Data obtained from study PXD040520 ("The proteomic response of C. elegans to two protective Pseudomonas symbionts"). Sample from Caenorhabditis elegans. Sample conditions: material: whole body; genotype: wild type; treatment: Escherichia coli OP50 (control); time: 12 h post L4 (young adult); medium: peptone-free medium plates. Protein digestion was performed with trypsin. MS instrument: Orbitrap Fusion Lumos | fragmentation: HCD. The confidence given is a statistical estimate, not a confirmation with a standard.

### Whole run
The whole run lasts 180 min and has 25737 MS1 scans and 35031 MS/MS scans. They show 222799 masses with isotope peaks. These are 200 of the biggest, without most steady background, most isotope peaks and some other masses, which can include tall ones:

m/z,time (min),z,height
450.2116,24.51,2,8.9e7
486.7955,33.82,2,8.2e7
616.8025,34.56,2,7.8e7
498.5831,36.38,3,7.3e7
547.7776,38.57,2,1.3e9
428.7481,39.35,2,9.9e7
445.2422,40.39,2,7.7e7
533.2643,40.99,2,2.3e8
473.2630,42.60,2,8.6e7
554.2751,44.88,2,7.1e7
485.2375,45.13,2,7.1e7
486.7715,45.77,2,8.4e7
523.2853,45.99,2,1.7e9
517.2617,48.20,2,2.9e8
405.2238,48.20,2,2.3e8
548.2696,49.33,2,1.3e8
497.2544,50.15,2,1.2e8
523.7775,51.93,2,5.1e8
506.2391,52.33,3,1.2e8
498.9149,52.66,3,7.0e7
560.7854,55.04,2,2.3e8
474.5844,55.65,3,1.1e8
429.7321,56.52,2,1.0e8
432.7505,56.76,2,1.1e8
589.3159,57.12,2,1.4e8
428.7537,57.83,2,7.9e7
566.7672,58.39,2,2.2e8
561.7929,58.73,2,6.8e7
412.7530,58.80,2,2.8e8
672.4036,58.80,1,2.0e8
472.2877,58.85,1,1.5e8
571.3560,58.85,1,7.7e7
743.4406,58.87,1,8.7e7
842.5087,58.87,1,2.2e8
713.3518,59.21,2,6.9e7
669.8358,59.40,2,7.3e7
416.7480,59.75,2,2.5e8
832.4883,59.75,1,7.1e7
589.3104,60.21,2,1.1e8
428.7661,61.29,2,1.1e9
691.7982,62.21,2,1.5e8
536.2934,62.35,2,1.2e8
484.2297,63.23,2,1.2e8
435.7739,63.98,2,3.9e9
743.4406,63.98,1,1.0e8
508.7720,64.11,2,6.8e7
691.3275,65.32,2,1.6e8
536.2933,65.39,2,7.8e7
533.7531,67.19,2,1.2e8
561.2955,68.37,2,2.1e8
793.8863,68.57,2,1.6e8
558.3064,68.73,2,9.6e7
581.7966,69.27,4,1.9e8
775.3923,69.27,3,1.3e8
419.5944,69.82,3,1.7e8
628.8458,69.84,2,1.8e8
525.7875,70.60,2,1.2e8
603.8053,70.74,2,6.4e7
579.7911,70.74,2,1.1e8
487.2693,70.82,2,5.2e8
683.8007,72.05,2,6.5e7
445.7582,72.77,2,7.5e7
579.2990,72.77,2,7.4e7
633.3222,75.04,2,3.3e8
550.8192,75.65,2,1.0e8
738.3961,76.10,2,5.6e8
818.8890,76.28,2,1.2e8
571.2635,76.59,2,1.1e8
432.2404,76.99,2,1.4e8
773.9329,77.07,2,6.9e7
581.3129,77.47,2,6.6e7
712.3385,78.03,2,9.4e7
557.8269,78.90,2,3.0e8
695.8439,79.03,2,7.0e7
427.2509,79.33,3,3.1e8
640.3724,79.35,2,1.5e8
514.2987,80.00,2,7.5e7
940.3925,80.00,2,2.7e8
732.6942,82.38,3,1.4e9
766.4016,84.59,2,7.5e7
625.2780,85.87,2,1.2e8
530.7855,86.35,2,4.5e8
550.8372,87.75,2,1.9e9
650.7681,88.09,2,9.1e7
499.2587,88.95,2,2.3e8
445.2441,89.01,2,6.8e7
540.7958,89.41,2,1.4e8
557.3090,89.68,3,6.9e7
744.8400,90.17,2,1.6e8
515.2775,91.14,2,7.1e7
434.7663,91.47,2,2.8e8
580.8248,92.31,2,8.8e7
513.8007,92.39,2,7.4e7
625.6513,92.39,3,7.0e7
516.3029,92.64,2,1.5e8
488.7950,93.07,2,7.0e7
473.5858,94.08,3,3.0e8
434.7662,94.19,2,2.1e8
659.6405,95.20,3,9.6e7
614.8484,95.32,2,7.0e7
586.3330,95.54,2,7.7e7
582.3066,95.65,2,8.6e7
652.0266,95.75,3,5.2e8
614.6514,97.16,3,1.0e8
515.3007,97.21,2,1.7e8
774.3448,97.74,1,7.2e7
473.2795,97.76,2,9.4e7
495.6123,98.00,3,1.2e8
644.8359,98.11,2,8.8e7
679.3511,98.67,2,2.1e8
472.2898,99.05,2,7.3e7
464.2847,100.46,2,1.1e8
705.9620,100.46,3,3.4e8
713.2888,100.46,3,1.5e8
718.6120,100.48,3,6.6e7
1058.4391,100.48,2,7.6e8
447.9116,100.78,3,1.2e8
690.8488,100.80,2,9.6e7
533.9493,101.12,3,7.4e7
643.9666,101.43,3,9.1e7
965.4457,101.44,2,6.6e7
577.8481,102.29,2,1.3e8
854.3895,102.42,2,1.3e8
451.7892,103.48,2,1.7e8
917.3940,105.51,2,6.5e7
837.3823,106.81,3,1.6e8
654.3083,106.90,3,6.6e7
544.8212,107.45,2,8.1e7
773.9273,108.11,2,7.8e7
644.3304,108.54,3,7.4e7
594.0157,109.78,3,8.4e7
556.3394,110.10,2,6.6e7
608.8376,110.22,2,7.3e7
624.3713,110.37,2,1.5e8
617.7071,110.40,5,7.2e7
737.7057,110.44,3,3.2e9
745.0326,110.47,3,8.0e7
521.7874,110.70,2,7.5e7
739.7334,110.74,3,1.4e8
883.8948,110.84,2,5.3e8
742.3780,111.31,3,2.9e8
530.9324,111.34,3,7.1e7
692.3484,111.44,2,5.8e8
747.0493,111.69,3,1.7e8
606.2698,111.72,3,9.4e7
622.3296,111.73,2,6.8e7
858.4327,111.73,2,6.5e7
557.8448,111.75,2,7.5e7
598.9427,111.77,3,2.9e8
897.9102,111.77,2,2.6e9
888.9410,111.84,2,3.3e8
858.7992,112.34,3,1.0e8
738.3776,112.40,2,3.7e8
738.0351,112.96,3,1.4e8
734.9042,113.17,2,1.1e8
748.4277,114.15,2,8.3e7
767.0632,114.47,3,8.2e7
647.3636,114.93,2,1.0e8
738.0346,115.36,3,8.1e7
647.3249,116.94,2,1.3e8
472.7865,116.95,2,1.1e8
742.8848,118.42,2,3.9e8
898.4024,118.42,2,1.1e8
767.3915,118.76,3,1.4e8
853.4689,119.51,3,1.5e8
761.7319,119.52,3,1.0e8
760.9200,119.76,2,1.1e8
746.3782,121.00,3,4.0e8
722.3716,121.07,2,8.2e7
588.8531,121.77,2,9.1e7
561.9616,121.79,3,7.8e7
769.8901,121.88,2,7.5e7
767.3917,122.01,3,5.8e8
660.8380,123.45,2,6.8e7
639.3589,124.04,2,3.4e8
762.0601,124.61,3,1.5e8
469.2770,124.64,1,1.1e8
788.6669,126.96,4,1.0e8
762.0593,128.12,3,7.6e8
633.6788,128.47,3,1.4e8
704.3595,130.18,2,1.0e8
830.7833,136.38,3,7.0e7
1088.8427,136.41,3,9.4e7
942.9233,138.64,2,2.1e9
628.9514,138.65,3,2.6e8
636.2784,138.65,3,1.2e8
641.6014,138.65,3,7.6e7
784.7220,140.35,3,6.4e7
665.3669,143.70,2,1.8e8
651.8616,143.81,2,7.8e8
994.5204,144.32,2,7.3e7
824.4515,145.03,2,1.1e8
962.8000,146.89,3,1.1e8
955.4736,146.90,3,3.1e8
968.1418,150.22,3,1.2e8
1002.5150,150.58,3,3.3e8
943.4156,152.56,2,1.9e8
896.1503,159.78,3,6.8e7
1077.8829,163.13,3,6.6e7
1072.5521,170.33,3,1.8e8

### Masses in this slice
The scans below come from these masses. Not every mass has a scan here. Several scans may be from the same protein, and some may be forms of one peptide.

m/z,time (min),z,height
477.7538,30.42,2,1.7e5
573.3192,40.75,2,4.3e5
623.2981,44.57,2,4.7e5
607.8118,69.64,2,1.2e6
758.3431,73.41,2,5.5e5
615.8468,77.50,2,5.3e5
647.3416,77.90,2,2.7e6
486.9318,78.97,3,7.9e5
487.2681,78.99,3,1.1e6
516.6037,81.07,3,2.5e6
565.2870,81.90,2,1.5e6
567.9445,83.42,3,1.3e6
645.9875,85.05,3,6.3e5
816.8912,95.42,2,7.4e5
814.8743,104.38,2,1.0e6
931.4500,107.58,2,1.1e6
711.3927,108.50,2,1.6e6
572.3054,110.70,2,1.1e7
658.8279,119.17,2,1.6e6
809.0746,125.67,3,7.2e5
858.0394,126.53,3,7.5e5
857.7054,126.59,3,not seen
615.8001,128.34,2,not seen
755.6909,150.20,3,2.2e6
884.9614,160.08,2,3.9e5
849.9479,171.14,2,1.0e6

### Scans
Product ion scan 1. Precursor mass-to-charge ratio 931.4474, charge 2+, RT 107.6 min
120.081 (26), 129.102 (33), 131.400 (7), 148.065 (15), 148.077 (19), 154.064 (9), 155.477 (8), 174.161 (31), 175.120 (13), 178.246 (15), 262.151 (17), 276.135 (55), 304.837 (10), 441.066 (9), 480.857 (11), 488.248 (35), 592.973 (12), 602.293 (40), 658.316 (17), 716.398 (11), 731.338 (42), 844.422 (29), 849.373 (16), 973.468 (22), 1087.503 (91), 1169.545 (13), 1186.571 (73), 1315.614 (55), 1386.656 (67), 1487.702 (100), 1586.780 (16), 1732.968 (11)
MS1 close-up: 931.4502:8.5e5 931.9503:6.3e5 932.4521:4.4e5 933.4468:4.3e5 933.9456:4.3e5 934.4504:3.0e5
Shortlist:
  GAFVTAEVNEIENPESR	very high
From: Transmembrane matrix receptor MUP-4 (mup-4, Q21281)
Matched peaks: 175.12 [y1] | 262.15 [y2] | 488.25 [y4] | 602.29 [y5] | 731.34 [y6] | 844.42 [y7] | 973.47 [y8] | 1087.50 [y9] | 1186.57 [y10] | 1315.61 [y11] | 658.32 [y11^2] | 1386.66 [y12] | 1487.70 [y13] | 1586.78 [y14] | 276.14 [b3] | 1169.55 [y10-NH3] | 120.08 [immonium F]

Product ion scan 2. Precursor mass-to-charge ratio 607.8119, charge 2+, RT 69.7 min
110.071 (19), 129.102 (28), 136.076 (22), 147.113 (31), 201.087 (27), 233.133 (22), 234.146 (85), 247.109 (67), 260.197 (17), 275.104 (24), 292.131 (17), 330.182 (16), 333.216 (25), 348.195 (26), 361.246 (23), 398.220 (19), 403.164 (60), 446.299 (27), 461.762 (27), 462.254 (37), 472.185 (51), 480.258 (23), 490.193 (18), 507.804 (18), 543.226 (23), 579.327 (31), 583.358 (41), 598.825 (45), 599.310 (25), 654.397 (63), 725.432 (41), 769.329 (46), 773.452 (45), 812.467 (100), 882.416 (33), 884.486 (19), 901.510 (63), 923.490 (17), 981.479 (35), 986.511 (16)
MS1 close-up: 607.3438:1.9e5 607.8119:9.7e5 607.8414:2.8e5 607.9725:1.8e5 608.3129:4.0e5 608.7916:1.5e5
Shortlist:
  (pyro)-QYQSAAHLVSK	very high
From: 26S proteasome non-ATPase regulatory subunit 3 (rpn-3, Q04908)
Matched peaks: 147.11 [y1] | 234.15 [y2] | 333.22 [y3] | 446.30 [y4] | 583.36 [y5] | 654.40 [y6] | 725.43 [y7] | 812.47 [y8] | 275.10 [b2] | 403.16 [b3] | 490.19 [b4] | 769.33 [b7] | 882.42 [b8] | 981.48 [b9] | 129.10 [y1-H2O] | 398.22 [y8-NH3^2] | 923.49 [y9-NH3] | 461.76 [y9-H2O^2] | 462.25 [y9-NH3^2] | 472.19 [b4-H2O] | 543.23 [b5-H2O] | 247.11 [a2] | 292.13 [internal YQ] | 110.07 [immonium H] | 136.08 [immonium Y]

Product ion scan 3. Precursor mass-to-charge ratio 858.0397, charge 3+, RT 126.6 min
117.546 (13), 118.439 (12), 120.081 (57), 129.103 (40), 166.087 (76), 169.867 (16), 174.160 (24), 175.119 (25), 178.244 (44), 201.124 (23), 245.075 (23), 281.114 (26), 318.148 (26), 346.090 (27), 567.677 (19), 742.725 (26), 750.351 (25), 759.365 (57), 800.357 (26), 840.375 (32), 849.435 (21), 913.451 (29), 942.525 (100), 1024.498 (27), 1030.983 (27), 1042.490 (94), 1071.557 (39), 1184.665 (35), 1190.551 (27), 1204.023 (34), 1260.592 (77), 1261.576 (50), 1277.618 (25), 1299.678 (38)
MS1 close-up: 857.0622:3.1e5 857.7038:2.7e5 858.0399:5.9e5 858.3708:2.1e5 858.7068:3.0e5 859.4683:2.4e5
Shortlist:
  EREQQELEFAKELADEDDDDF isolated at M+1	high
From: 26S proteasome non-ATPase regulatory subunit 3 (rpn-3, Q04908)
Matched peaks: 166.09 [y1] | 281.11 [y2] | 800.36 [b6] | 913.45 [b7] | 1042.49 [b8] | 1260.59 [b10] | 759.37 [b12^2] | 1030.98 [b17^2] | 750.35 [b12-H2O^2] | 346.09 [internal DDD] | 120.08 [immonium F]

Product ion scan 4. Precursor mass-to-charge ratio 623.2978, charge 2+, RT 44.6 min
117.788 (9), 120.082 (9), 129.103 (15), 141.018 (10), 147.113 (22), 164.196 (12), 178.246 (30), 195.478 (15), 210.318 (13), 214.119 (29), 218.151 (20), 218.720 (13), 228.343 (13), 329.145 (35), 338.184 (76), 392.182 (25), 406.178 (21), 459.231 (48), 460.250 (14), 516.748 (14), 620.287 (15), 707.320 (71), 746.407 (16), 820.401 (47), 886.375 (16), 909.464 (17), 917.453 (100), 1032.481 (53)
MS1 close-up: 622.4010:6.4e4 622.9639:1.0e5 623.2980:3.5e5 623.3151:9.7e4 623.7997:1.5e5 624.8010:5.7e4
Shortlist:
  VNDPLSC(cam)NQAK	very high
From: Transmembrane matrix receptor MUP-4 (mup-4, Q21281)
Matched peaks: 147.11 [y1] | 218.15 [y2] | 460.25 [y4] | 620.29 [y5] | 707.32 [y6] | 820.40 [y7] | 917.45 [y8] | 459.23 [y8^2] | 1032.48 [y9] | 516.75 [y9^2] | 214.12 [b2] | 329.15 [b3] | 129.10 [y1-H2O]

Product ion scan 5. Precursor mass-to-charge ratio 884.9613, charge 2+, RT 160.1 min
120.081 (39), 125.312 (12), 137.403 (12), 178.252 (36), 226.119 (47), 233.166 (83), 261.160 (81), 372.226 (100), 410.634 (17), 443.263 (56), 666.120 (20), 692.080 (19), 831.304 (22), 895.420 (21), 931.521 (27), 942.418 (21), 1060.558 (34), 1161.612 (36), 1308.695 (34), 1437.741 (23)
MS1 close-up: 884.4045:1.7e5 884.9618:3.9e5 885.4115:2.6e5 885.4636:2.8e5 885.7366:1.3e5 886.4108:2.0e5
Shortlist:
  FLAEFTELFDIAPQK	very high
From: Transmembrane matrix receptor MUP-4 (mup-4, Q21281)
Matched peaks: 372.23 [y3] | 443.26 [y4] | 931.52 [y8] | 1060.56 [y9] | 1161.61 [y10] | 1308.70 [y11] | 1437.74 [y12] | 261.16 [b2] | 233.17 [a2] | 226.12 [internal PQ] | 120.08 [immonium F]

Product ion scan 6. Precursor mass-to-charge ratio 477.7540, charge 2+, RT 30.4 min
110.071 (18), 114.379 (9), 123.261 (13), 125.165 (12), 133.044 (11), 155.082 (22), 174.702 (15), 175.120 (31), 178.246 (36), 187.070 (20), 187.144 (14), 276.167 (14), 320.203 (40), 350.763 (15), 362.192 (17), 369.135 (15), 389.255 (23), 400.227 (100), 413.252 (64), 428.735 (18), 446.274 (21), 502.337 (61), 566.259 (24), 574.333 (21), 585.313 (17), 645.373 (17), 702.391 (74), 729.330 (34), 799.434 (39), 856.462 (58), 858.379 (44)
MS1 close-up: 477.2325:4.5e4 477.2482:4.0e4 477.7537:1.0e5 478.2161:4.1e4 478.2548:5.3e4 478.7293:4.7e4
Shortlist:
  GEEHLITR	very high
From: 26S proteasome non-ATPase regulatory subunit 3 (rpn-3, Q04908)
Matched peaks: 175.12 [y1] | 276.17 [y2] | 389.26 [y3] | 502.34 [y4] | 320.20 [y5^2] | 187.07 [b2] | 566.26 [b5] | 110.07 [immonium H]

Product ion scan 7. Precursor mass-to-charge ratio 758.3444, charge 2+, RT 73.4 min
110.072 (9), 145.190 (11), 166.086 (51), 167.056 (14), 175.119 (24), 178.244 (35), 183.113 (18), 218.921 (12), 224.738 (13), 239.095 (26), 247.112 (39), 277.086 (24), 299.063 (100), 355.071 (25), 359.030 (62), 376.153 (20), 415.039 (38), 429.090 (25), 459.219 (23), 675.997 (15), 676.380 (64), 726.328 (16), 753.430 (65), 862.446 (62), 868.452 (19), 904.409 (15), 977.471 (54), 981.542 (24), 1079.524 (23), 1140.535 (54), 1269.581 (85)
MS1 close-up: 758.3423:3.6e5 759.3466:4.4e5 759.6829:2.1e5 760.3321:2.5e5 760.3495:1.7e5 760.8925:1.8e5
Shortlist:
  VM(ox)EYDGEPIQYR	very high
From: Transmembrane matrix receptor MUP-4 (mup-4, Q21281)
Matched peaks: 175.12 [y1] | 676.38 [y5] | 862.45 [y7] | 977.47 [y8] | 1140.54 [y9] | 1269.58 [y10] | 247.11 [b2] | 376.15 [b3] | 183.11 [b2-CH4SO]

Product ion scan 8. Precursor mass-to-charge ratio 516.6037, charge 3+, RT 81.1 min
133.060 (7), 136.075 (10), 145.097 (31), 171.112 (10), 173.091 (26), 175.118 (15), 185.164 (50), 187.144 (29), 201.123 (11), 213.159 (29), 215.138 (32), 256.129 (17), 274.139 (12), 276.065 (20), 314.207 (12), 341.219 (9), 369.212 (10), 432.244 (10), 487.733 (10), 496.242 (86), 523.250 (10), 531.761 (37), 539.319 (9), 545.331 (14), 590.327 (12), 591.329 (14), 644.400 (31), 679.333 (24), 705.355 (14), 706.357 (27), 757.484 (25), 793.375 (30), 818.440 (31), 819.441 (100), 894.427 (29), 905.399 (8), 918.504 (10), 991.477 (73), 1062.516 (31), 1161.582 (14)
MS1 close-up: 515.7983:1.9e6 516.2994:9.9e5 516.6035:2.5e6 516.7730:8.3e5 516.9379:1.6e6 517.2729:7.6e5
Shortlist:
  TATLVAPTNYGFHR	very high
From: Peptide transporter family 1 (pept-1, Q21219)
Matched peaks: 175.12 [y1] | 679.33 [y5] | 793.38 [y6] | 894.43 [y7] | 991.48 [y8] | 496.24 [y8^2] | 1062.52 [y9] | 531.76 [y9^2] | 1161.58 [y10] | 173.09 [b2] | 274.14 [b3] | 487.73 [y8-NH3^2] | 523.25 [y9-NH3^2] | 256.13 [b3-H2O] | 369.21 [b4-H2O] | 539.32 [b6-H2O] | 145.10 [a2] | 171.11 [internal VA] | 185.16 [internal LV-CO] | 187.14 [internal TL-CO] | 213.16 [internal LV] | 215.14 [internal TL] | 314.21 [internal TLV] | 136.08 [immonium Y]

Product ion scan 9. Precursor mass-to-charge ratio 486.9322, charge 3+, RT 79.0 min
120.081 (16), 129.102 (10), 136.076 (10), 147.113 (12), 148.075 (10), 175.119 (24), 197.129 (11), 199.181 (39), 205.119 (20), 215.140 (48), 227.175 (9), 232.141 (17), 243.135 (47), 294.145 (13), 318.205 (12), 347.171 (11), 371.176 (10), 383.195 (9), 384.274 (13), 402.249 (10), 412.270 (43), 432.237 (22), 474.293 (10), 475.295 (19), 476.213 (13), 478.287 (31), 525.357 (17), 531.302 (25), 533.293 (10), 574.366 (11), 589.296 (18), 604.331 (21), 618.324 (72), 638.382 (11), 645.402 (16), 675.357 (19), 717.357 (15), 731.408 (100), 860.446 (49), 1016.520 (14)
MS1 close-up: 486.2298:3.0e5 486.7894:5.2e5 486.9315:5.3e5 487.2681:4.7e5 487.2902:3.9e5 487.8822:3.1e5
Shortlist:
  RAAIIGSDGSVWAR	very high
From: Profilin-2 (pfn-2, Q20025)
Matched peaks: 175.12 [y1] | 432.24 [y3] | 531.30 [y4] | 618.32 [y5] | 675.36 [y6] | 412.27 [b4] | 525.36 [b5] | 384.27 [a4]

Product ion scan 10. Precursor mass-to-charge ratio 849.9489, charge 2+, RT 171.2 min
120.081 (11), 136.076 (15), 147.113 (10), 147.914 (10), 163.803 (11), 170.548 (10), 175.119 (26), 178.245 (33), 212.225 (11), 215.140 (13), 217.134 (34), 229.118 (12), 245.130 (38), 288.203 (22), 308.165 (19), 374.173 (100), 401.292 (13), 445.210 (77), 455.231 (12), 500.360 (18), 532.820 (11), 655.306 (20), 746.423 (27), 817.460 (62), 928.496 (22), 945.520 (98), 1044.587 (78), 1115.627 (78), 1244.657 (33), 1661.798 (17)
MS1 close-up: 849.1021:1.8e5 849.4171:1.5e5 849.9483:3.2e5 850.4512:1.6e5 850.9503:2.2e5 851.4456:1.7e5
Shortlist:
  (pyro)-QVPFEAVQAMDVILR	very high
From: a variant or close relative of Protein argonaute-1 (alg-2, O16720)
Matched peaks: 175.12 [y1] | 288.20 [y2] | 401.29 [y3] | 500.36 [y4] | 746.42 [y6] | 817.46 [y7] | 945.52 [y8] | 1044.59 [y9] | 1115.63 [y10] | 1244.66 [y11] | 308.17 [b3] | 455.23 [b4] | 655.31 [b6] | 928.50 [y8-NH3] | 217.13 [internal PF-CO] | 245.13 [internal PF] | 374.17 [internal PFE] | 445.21 [internal PFEA] | 120.08 [immonium F]

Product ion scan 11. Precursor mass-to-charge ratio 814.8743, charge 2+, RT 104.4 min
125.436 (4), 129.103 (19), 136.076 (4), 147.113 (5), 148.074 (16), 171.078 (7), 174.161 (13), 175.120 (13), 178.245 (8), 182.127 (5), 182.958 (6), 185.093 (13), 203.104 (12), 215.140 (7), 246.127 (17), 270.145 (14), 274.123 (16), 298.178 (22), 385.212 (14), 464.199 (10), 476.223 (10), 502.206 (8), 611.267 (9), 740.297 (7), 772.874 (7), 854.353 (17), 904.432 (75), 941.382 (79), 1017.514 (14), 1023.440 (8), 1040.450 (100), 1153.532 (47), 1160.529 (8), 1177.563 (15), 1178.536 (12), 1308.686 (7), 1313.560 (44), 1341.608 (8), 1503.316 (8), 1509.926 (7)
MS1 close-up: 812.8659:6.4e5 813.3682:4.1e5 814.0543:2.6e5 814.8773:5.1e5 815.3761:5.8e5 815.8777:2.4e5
Shortlist:
  TTLC(cam)IVSNEFC(cam)ER	very high
From: Peptide transporter family 1 (pept-1, Q21219)
Matched peaks: 175.12 [y1] | 464.20 [y3] | 611.27 [y4] | 740.30 [y5] | 854.35 [y6] | 941.38 [y7] | 1040.45 [y8] | 1153.53 [y9] | 1313.56 [y10] | 203.10 [b2] | 476.22 [b4] | 1023.44 [y8-NH3] | 185.09 [b2-H2O] | 298.18 [b3-H2O] | 215.14 [internal TL] | 246.13 [internal LC(cam)-CO] | 274.12 [internal LC(cam)]

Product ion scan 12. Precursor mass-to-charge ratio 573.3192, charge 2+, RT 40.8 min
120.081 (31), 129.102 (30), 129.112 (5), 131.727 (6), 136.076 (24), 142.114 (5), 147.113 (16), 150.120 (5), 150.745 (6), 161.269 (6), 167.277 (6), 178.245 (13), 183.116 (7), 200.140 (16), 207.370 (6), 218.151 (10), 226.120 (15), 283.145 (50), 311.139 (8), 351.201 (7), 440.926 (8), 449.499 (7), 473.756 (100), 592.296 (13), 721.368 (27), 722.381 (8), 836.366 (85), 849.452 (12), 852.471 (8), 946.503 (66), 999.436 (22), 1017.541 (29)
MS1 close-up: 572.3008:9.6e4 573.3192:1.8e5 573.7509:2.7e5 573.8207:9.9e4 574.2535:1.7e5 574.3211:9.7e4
Shortlist:
  KAPQEGAIGFK	very high
From: 26S proteasome non-ATPase regulatory subunit 3 (rpn-3, Q04908)
Matched peaks: 147.11 [y1] | 351.20 [y3] | 849.45 [y8] | 946.50 [y9] | 473.76 [y9^2] | 1017.54 [y10] | 200.14 [b2] | 852.47 [b9] | 129.10 [y1-H2O] | 183.12 [b2-NH3] | 226.12 [internal PQ] | 120.08 [immonium F]

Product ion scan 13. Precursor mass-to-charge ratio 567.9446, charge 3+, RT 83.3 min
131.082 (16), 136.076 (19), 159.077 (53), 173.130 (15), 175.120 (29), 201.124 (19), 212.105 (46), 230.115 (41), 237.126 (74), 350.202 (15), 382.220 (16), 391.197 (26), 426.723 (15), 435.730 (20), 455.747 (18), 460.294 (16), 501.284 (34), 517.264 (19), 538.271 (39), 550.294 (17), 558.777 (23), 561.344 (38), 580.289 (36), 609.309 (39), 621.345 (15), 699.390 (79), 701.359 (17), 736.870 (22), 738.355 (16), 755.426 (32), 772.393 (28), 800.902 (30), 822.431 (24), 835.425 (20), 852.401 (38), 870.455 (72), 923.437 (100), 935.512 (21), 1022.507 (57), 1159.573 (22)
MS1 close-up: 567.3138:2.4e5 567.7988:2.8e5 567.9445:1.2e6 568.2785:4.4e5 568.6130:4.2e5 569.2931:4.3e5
Shortlist:
  TGAAIEHVANEAFSER	very high
From: Transmembrane matrix receptor MUP-4 (mup-4, Q21281)
Matched peaks: 175.12 [y1] | 391.20 [y3] | 538.27 [y4] | 609.31 [y5] | 738.36 [y6] | 852.40 [y7] | 923.44 [y8] | 1022.51 [y9] | 1159.57 [y10] | 580.29 [y10^2] | 701.36 [y12^2] | 736.87 [y13^2] | 772.39 [y14^2] | 800.90 [y15^2] | 159.08 [b2] | 230.12 [b3] | 212.11 [b3-H2O] | 131.08 [a2]

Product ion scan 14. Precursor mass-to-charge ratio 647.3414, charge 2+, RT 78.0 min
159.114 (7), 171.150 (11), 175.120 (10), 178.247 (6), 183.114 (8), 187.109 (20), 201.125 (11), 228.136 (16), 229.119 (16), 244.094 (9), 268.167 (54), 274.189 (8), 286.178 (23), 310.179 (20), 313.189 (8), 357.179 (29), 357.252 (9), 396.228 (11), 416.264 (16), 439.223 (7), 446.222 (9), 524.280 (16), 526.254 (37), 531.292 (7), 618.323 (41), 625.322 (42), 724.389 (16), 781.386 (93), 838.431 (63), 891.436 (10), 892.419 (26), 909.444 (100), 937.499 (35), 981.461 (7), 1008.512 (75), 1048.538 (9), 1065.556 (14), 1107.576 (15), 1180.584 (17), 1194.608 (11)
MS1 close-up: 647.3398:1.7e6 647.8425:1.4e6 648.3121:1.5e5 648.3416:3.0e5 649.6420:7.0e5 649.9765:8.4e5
Shortlist:
  VSVVQYSDQIR	very high
From: Transmembrane matrix receptor MUP-4 (mup-4, Q21281)
Matched peaks: 175.12 [y1] | 416.26 [y3] | 531.29 [y4] | 618.32 [y5] | 781.39 [y6] | 909.44 [y7] | 1008.51 [y8] | 1107.58 [y9] | 1194.61 [y10] | 187.11 [b2] | 286.18 [b3] | 891.44 [y7-H2O] | 892.42 [y7-NH3] | 446.22 [y7-H2O^2] | 268.17 [b3-H2O] | 159.11 [a2] | 228.14 [internal VQ] | 244.09 [internal DQ] | 357.18 [internal DQI]

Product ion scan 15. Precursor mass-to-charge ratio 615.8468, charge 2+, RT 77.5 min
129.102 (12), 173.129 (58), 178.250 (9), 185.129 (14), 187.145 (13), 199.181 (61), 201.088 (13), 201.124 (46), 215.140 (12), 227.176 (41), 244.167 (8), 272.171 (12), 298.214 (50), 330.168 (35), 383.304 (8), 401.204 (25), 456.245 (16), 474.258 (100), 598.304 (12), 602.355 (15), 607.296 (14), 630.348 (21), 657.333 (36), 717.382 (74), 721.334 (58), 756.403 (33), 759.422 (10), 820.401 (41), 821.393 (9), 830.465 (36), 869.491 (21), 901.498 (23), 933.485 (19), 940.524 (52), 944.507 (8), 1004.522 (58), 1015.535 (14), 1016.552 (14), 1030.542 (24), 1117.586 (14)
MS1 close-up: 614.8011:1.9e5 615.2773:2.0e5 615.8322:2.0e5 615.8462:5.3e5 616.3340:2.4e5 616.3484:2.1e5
Shortlist:
  IIALVNSTM(ox)PR	very high
From: Acetyl-CoA hydrolase (CELE_ZK1320.9, Q09657)
Matched peaks: 272.17 [y2] | 607.30 [y5] | 721.33 [y6] | 820.40 [y7] | 933.49 [y8] | 1004.52 [y9] | 227.18 [b2] | 298.21 [b3] | 657.33 [y6-CH4SO] | 756.40 [y7-CH4SO] | 869.49 [y8-CH4SO] | 940.52 [y9-CH4SO] | 199.18 [a2]

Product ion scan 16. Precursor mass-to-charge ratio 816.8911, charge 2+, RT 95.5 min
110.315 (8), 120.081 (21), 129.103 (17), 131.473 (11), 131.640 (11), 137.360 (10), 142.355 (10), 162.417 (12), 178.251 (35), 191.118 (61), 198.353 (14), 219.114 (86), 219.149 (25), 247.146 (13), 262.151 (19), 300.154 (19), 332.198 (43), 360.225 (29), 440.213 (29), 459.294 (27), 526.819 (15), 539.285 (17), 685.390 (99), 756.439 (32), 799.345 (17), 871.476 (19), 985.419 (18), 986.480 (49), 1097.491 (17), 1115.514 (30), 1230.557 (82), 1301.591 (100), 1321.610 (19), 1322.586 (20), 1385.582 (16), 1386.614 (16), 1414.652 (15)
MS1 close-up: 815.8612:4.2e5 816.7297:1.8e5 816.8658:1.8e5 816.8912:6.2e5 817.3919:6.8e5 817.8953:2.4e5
Shortlist:
  AFIADEDDAPEVNVK	very high
From: Interferon-related developmental regulator N-terminal domain-containing protein (CELE_F58B3.6, Q20965)
Matched peaks: 360.23 [y3] | 459.29 [y4] | 685.39 [y6] | 986.48 [y9] | 1115.51 [y10] | 1230.56 [y11] | 1301.59 [y12] | 219.11 [b2] | 332.20 [b3] | 129.10 [y1-H2O] | 191.12 [a2] | 300.15 [internal IAD] | 440.21 [internal PEVN] | 539.29 [internal PEVNV] | 120.08 [immonium F]

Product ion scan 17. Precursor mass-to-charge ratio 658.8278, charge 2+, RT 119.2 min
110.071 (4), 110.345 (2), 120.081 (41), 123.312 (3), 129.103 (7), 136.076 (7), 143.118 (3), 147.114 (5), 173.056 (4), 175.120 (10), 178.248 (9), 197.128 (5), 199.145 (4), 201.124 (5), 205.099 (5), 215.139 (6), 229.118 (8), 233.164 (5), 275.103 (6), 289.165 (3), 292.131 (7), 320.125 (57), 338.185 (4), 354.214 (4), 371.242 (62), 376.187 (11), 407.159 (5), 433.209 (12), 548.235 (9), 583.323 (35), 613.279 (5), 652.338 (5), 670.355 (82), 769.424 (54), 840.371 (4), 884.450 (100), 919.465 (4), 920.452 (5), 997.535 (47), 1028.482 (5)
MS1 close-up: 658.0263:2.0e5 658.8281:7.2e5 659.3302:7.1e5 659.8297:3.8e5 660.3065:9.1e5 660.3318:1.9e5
Shortlist:
  DGFLDVSPDPVR	very high
From: Transmembrane matrix receptor MUP-4 (mup-4, Q21281)
Matched peaks: 175.12 [y1] | 371.24 [y3] | 583.32 [y5] | 670.36 [y6] | 769.42 [y7] | 884.45 [y8] | 997.54 [y9] | 173.06 [b2] | 320.13 [b3] | 433.21 [b4] | 548.24 [b5] | 354.21 [y3-NH3] | 652.34 [y6-H2O] | 292.13 [a3] | 197.13 [internal PV] | 201.12 [internal LD-CO] | 205.10 [internal GF] | 229.12 [internal LD] | 376.19 [internal FLD] | 120.08 [immonium F]

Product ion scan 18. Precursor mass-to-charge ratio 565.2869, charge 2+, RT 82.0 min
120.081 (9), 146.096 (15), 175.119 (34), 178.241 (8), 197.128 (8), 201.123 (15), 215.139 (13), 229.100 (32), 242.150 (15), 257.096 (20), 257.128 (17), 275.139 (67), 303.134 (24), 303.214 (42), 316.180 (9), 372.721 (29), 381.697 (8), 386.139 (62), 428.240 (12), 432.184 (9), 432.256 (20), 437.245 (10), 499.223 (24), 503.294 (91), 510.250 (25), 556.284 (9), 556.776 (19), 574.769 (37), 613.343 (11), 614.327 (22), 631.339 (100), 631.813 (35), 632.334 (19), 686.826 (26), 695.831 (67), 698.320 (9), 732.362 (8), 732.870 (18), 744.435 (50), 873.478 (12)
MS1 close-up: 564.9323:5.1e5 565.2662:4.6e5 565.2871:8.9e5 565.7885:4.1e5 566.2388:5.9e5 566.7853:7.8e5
Shortlist:
  C(pyrocam)LELQAEKR	moderate
From: Peptide transporter family 1 (pept-1, Q21219), if the peptide is right
Matched peaks: 175.12 [y1] | 303.21 [y2] | 432.26 [y3] | 503.29 [y4] | 316.18 [y5^2] | 744.44 [y6] | 372.72 [y6^2] | 873.48 [y7] | 437.25 [y7^2] | 257.10 [b2] | 386.14 [b3] | 499.22 [b4] | 698.32 [b6] | 613.34 [y5-H2O] | 614.33 [y5-NH3] | 428.24 [y7-H2O^2] | 229.10 [a2] | 556.28 [precursor-H2O^2] | 556.78 [precursor-NH3^2] | 242.15 [internal LQ]

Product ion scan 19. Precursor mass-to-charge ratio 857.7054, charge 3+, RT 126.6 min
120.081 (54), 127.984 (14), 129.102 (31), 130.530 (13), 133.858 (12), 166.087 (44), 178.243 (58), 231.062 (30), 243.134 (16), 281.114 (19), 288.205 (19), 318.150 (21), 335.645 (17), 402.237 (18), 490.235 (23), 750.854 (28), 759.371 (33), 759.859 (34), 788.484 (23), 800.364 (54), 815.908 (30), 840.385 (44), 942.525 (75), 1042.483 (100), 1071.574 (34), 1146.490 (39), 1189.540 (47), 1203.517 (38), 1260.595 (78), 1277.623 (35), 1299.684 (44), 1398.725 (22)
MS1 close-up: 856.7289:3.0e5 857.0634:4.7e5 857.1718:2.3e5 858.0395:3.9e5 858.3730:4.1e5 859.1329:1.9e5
Shortlist:
  EREQQELEFAKELADEDDDDF	high
From: 26S proteasome non-ATPase regulatory subunit 3 (rpn-3, Q04908)
Matched peaks: 166.09 [y1] | 281.11 [y2] | 800.36 [b6] | 1042.48 [b8] | 1189.54 [b9] | 1260.60 [b10] | 759.37 [b12^2] | 815.91 [b13^2] | 1203.52 [b20^2] | 750.85 [b12-NH3^2] | 231.06 [internal DD] | 243.13 [internal EL] | 120.08 [immonium F]
Likely co-fragmented peptide: AVM(ox)VDLEPTVIDEIR, 2+, precursor 858.45. Ions: 288.21 [y2] | 318.15 [b3] | 942.53 [y8] | 1071.57 [y9] | 1299.68 [y11]

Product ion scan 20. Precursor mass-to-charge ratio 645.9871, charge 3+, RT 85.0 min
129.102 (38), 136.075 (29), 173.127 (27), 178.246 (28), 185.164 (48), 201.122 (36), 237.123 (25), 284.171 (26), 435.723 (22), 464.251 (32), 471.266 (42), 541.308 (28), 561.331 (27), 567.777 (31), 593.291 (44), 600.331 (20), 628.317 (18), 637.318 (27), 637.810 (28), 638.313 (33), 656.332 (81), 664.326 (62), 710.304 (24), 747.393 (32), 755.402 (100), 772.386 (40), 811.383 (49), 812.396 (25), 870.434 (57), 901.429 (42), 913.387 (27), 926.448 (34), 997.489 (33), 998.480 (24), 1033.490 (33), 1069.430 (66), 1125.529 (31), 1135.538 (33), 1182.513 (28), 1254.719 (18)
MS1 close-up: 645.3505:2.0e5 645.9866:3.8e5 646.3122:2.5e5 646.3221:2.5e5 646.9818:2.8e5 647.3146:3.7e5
Shortlist:
  LVSSHLSSDAQFAEGM(ox)LK	high
From: 26S proteasome non-ATPase regulatory subunit 3 (rpn-3, Q04908)
Matched peaks: 464.25 [y4] | 593.29 [y5] | 664.33 [y6] | 811.38 [y7] | 1125.53 [y10] | 926.45 [b9] | 997.49 [b10] | 129.10 [y1-H2O] | 600.33 [y6-CH4SO] | 747.39 [y7-CH4SO] | 185.16 [a2]

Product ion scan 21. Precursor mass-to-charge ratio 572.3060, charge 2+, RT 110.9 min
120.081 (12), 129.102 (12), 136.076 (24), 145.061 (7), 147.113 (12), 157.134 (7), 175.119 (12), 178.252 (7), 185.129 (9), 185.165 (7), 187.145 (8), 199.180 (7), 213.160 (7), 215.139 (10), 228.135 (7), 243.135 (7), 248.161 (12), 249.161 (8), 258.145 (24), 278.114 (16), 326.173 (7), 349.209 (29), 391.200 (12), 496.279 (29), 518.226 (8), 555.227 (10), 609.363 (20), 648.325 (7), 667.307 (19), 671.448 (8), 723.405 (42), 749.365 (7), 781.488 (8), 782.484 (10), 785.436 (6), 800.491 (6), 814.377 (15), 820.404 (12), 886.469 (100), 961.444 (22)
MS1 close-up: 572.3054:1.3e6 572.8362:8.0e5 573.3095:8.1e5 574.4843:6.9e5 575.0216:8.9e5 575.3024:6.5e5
Shortlist:
  SGIYNLFTTK	very high
From: Peptide transporter family 1 (pept-1, Q21219)
Matched peaks: 147.11 [y1] | 248.16 [y2] | 349.21 [y3] | 496.28 [y4] | 609.36 [y5] | 723.41 [y6] | 886.47 [y7] | 145.06 [b2] | 258.15 [b3] | 129.10 [y1-H2O] | 518.23 [b5-NH3] | 228.14 [internal NL] | 278.11 [internal YN] | 391.20 [internal IYN] | 120.08 [immonium F] | 136.08 [immonium Y]

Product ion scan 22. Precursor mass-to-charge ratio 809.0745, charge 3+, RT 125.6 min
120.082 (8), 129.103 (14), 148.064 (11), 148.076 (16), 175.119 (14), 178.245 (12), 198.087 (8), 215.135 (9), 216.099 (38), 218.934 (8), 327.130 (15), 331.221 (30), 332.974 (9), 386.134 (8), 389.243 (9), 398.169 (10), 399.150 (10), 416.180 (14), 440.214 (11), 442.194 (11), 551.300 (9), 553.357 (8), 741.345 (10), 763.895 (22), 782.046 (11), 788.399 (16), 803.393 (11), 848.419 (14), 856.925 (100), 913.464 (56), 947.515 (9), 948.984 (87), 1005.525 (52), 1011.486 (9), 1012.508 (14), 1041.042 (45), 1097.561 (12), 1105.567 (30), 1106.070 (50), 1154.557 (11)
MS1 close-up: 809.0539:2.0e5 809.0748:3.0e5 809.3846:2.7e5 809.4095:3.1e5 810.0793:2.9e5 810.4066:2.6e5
Shortlist:
  NTEALALGENQLTSIYNFDRR	high
From: 26S proteasome non-ATPase regulatory subunit 3 (rpn-3, Q04908)
Matched peaks: 175.12 [y1] | 331.22 [y2] | 763.90 [y12^2] | 856.93 [y14^2] | 913.46 [y15^2] | 948.98 [y16^2] | 1005.53 [y17^2] | 1041.04 [y18^2] | 1105.57 [y19^2] | 216.10 [b2] | 416.18 [b4] | 1154.56 [y9-NH3] | 848.42 [y14-NH3^2] | 198.09 [b2-H2O] | 327.13 [b3-H2O] | 398.17 [b4-H2O] | 399.15 [b4-NH3] | 803.39 [precursor-NH3^3] | 120.08 [immonium F] | 1106.07 [y19^2 13C]

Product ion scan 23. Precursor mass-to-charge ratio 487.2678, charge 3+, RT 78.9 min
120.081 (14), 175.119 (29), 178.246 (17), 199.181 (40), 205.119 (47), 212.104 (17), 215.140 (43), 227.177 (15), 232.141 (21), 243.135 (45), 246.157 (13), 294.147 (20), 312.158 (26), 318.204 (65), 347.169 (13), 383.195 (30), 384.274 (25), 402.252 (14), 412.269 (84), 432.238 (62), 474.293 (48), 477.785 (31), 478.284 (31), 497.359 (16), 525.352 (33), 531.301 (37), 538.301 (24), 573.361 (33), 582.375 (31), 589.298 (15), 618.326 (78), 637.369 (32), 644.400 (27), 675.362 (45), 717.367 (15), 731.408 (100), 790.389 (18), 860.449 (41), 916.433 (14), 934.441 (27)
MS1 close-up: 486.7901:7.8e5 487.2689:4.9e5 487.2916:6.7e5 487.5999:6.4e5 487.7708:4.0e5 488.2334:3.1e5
Shortlist:
  RAAIIGSDGSVWAR isolated at M+1	very high
From: Profilin-2 (pfn-2, Q20025)
Matched peaks: 175.12 [y1] | 246.16 [y2] | 432.24 [y3] | 531.30 [y4] | 675.36 [y6] | 790.39 [y7] | 934.44 [y9] | 412.27 [b4] | 525.35 [b5] | 582.38 [b6] | 916.43 [y9-H2O] | 384.27 [a4] | 497.36 [a5]

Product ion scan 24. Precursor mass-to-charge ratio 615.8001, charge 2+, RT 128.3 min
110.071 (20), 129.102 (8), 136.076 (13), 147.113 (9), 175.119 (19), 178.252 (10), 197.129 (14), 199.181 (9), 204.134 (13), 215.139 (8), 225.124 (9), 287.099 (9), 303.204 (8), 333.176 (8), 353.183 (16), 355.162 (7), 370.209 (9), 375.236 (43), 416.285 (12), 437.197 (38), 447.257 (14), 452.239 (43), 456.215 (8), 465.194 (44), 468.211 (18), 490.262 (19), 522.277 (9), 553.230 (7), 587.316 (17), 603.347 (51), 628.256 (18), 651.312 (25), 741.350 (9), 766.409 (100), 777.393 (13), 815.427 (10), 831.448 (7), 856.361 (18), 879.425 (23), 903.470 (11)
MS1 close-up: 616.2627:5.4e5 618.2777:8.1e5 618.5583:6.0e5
Shortlist:
  C(pyrocam)LAHYLDLSR	moderate
From: 26S proteasome non-ATPase regulatory subunit 3 (rpn-3, Q04908), if the peptide is right
Matched peaks: 175.12 [y1] | 375.24 [y3] | 490.26 [y4] | 603.35 [y5] | 766.41 [y6] | 903.47 [y7] | 452.24 [y7^2] | 465.19 [b4] | 628.26 [b5] | 856.36 [b7] | 437.20 [a4] | 110.07 [immonium H] | 136.08 [immonium Y]

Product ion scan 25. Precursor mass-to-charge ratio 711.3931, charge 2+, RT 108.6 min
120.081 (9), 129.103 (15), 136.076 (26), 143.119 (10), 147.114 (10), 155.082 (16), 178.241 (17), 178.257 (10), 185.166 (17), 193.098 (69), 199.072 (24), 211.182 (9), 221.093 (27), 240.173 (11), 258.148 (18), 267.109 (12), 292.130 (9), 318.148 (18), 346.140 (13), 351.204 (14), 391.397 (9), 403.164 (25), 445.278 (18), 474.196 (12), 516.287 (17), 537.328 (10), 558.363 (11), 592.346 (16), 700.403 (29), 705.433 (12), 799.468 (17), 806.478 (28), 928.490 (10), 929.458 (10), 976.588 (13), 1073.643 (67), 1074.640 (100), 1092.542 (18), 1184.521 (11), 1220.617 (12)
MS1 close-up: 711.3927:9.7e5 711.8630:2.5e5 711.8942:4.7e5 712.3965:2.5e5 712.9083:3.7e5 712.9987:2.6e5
Shortlist:
  GYQPGITFIAVQK	very high
From: Protein argonaute-1 (alg-2, O16720)
Matched peaks: 147.11 [y1] | 445.28 [y4] | 558.36 [y5] | 705.43 [y6] | 806.48 [y7] | 976.59 [y9] | 1073.64 [y10] | 537.33 [y10^2] | 221.09 [b2] | 129.10 [y1-H2O] | 258.15 [y2-NH3] | 592.35 [y11-H2O^2] | 193.10 [a2] | 155.08 [internal PG] | 292.13 [internal YQ] | 516.29 [internal PGITF] | 120.08 [immonium F] | 136.08 [immonium Y]

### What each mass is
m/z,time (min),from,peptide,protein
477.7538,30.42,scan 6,GEEHLITR,rpn-3
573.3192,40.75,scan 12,KAPQEGAIGFK,rpn-3
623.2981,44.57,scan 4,VNDPLSC(cam)NQAK,mup-4
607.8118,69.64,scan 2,(pyro)-QYQSAAHLVSK,rpn-3
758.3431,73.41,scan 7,VM(ox)EYDGEPIQYR,mup-4
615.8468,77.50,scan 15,IIALVNSTM(ox)PR,Acetyl-CoA hydrolase (Q09657)
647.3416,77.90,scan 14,VSVVQYSDQIR,mup-4
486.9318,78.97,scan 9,RAAIIGSDGSVWAR,pfn-2
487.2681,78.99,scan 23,RAAIIGSDGSVWAR isolated at M+1,pfn-2
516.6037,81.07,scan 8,TATLVAPTNYGFHR,pept-1
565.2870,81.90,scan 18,C(pyrocam)LELQAEKR (uncertain),"pept-1, if the peptide is right"
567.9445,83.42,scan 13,TGAAIEHVANEAFSER,mup-4
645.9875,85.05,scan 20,LVSSHLSSDAQFAEGM(ox)LK,rpn-3
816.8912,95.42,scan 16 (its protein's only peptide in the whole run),AFIADEDDAPEVNVK,Interferon-related developmental regulator N-terminal domain-containing protein (Q20965) (rests on one peptide)
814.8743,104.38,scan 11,TTLC(cam)IVSNEFC(cam)ER,pept-1
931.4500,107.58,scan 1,GAFVTAEVNEIENPESR,mup-4
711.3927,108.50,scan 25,GYQPGITFIAVQK,alg-2
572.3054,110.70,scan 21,SGIYNLFTTK,pept-1
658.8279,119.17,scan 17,DGFLDVSPDPVR,mup-4
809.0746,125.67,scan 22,NTEALALGENQLTSIYNFDRR,rpn-3
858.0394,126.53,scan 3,EREQQELEFAKELADEDDDDF isolated at M+1,rpn-3
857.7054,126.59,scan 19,EREQQELEFAKELADEDDDDF,rpn-3
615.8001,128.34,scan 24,C(pyrocam)LAHYLDLSR (uncertain),"rpn-3, if the peptide is right"
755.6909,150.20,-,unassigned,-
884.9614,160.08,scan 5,FLAEFTELFDIAPQK,mup-4
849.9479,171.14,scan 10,(pyro)-QVPFEAVQAMDVILR,a variant or close relative of alg-2

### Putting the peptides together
- Scans 1, 4, 5, 7, 13, 14 and 17: 7 peptides of Transmembrane matrix receptor MUP-4 (mup-4, Q21281). These scans cover residues 32-42, 307-318, 460-474, 477-487, 517-532, 1332-1343 and 1549-1565 of its 2104 residues.
- Scans 2, 3, 6, 12, 19, 20 and 22: 6 peptides of 26S proteasome non-ATPase regulatory subunit 3 (rpn-3, Q04908). These scans cover residues 49-56, 76-93, 149-169, 231-241, 283-293 and 484-504 of its 504 residues. Scan 24 may belong here too.
- Scans 8, 11 and 21: 3 peptides of Peptide transporter family 1 (pept-1, Q21219). These scans cover residues 47-59, 473-482 and 651-664 of its 835 residues. Scan 18 may belong here too.
- Scans 10 and 25: 2 peptides of Protein argonaute-1 (alg-2, O16720) or of its close relatives.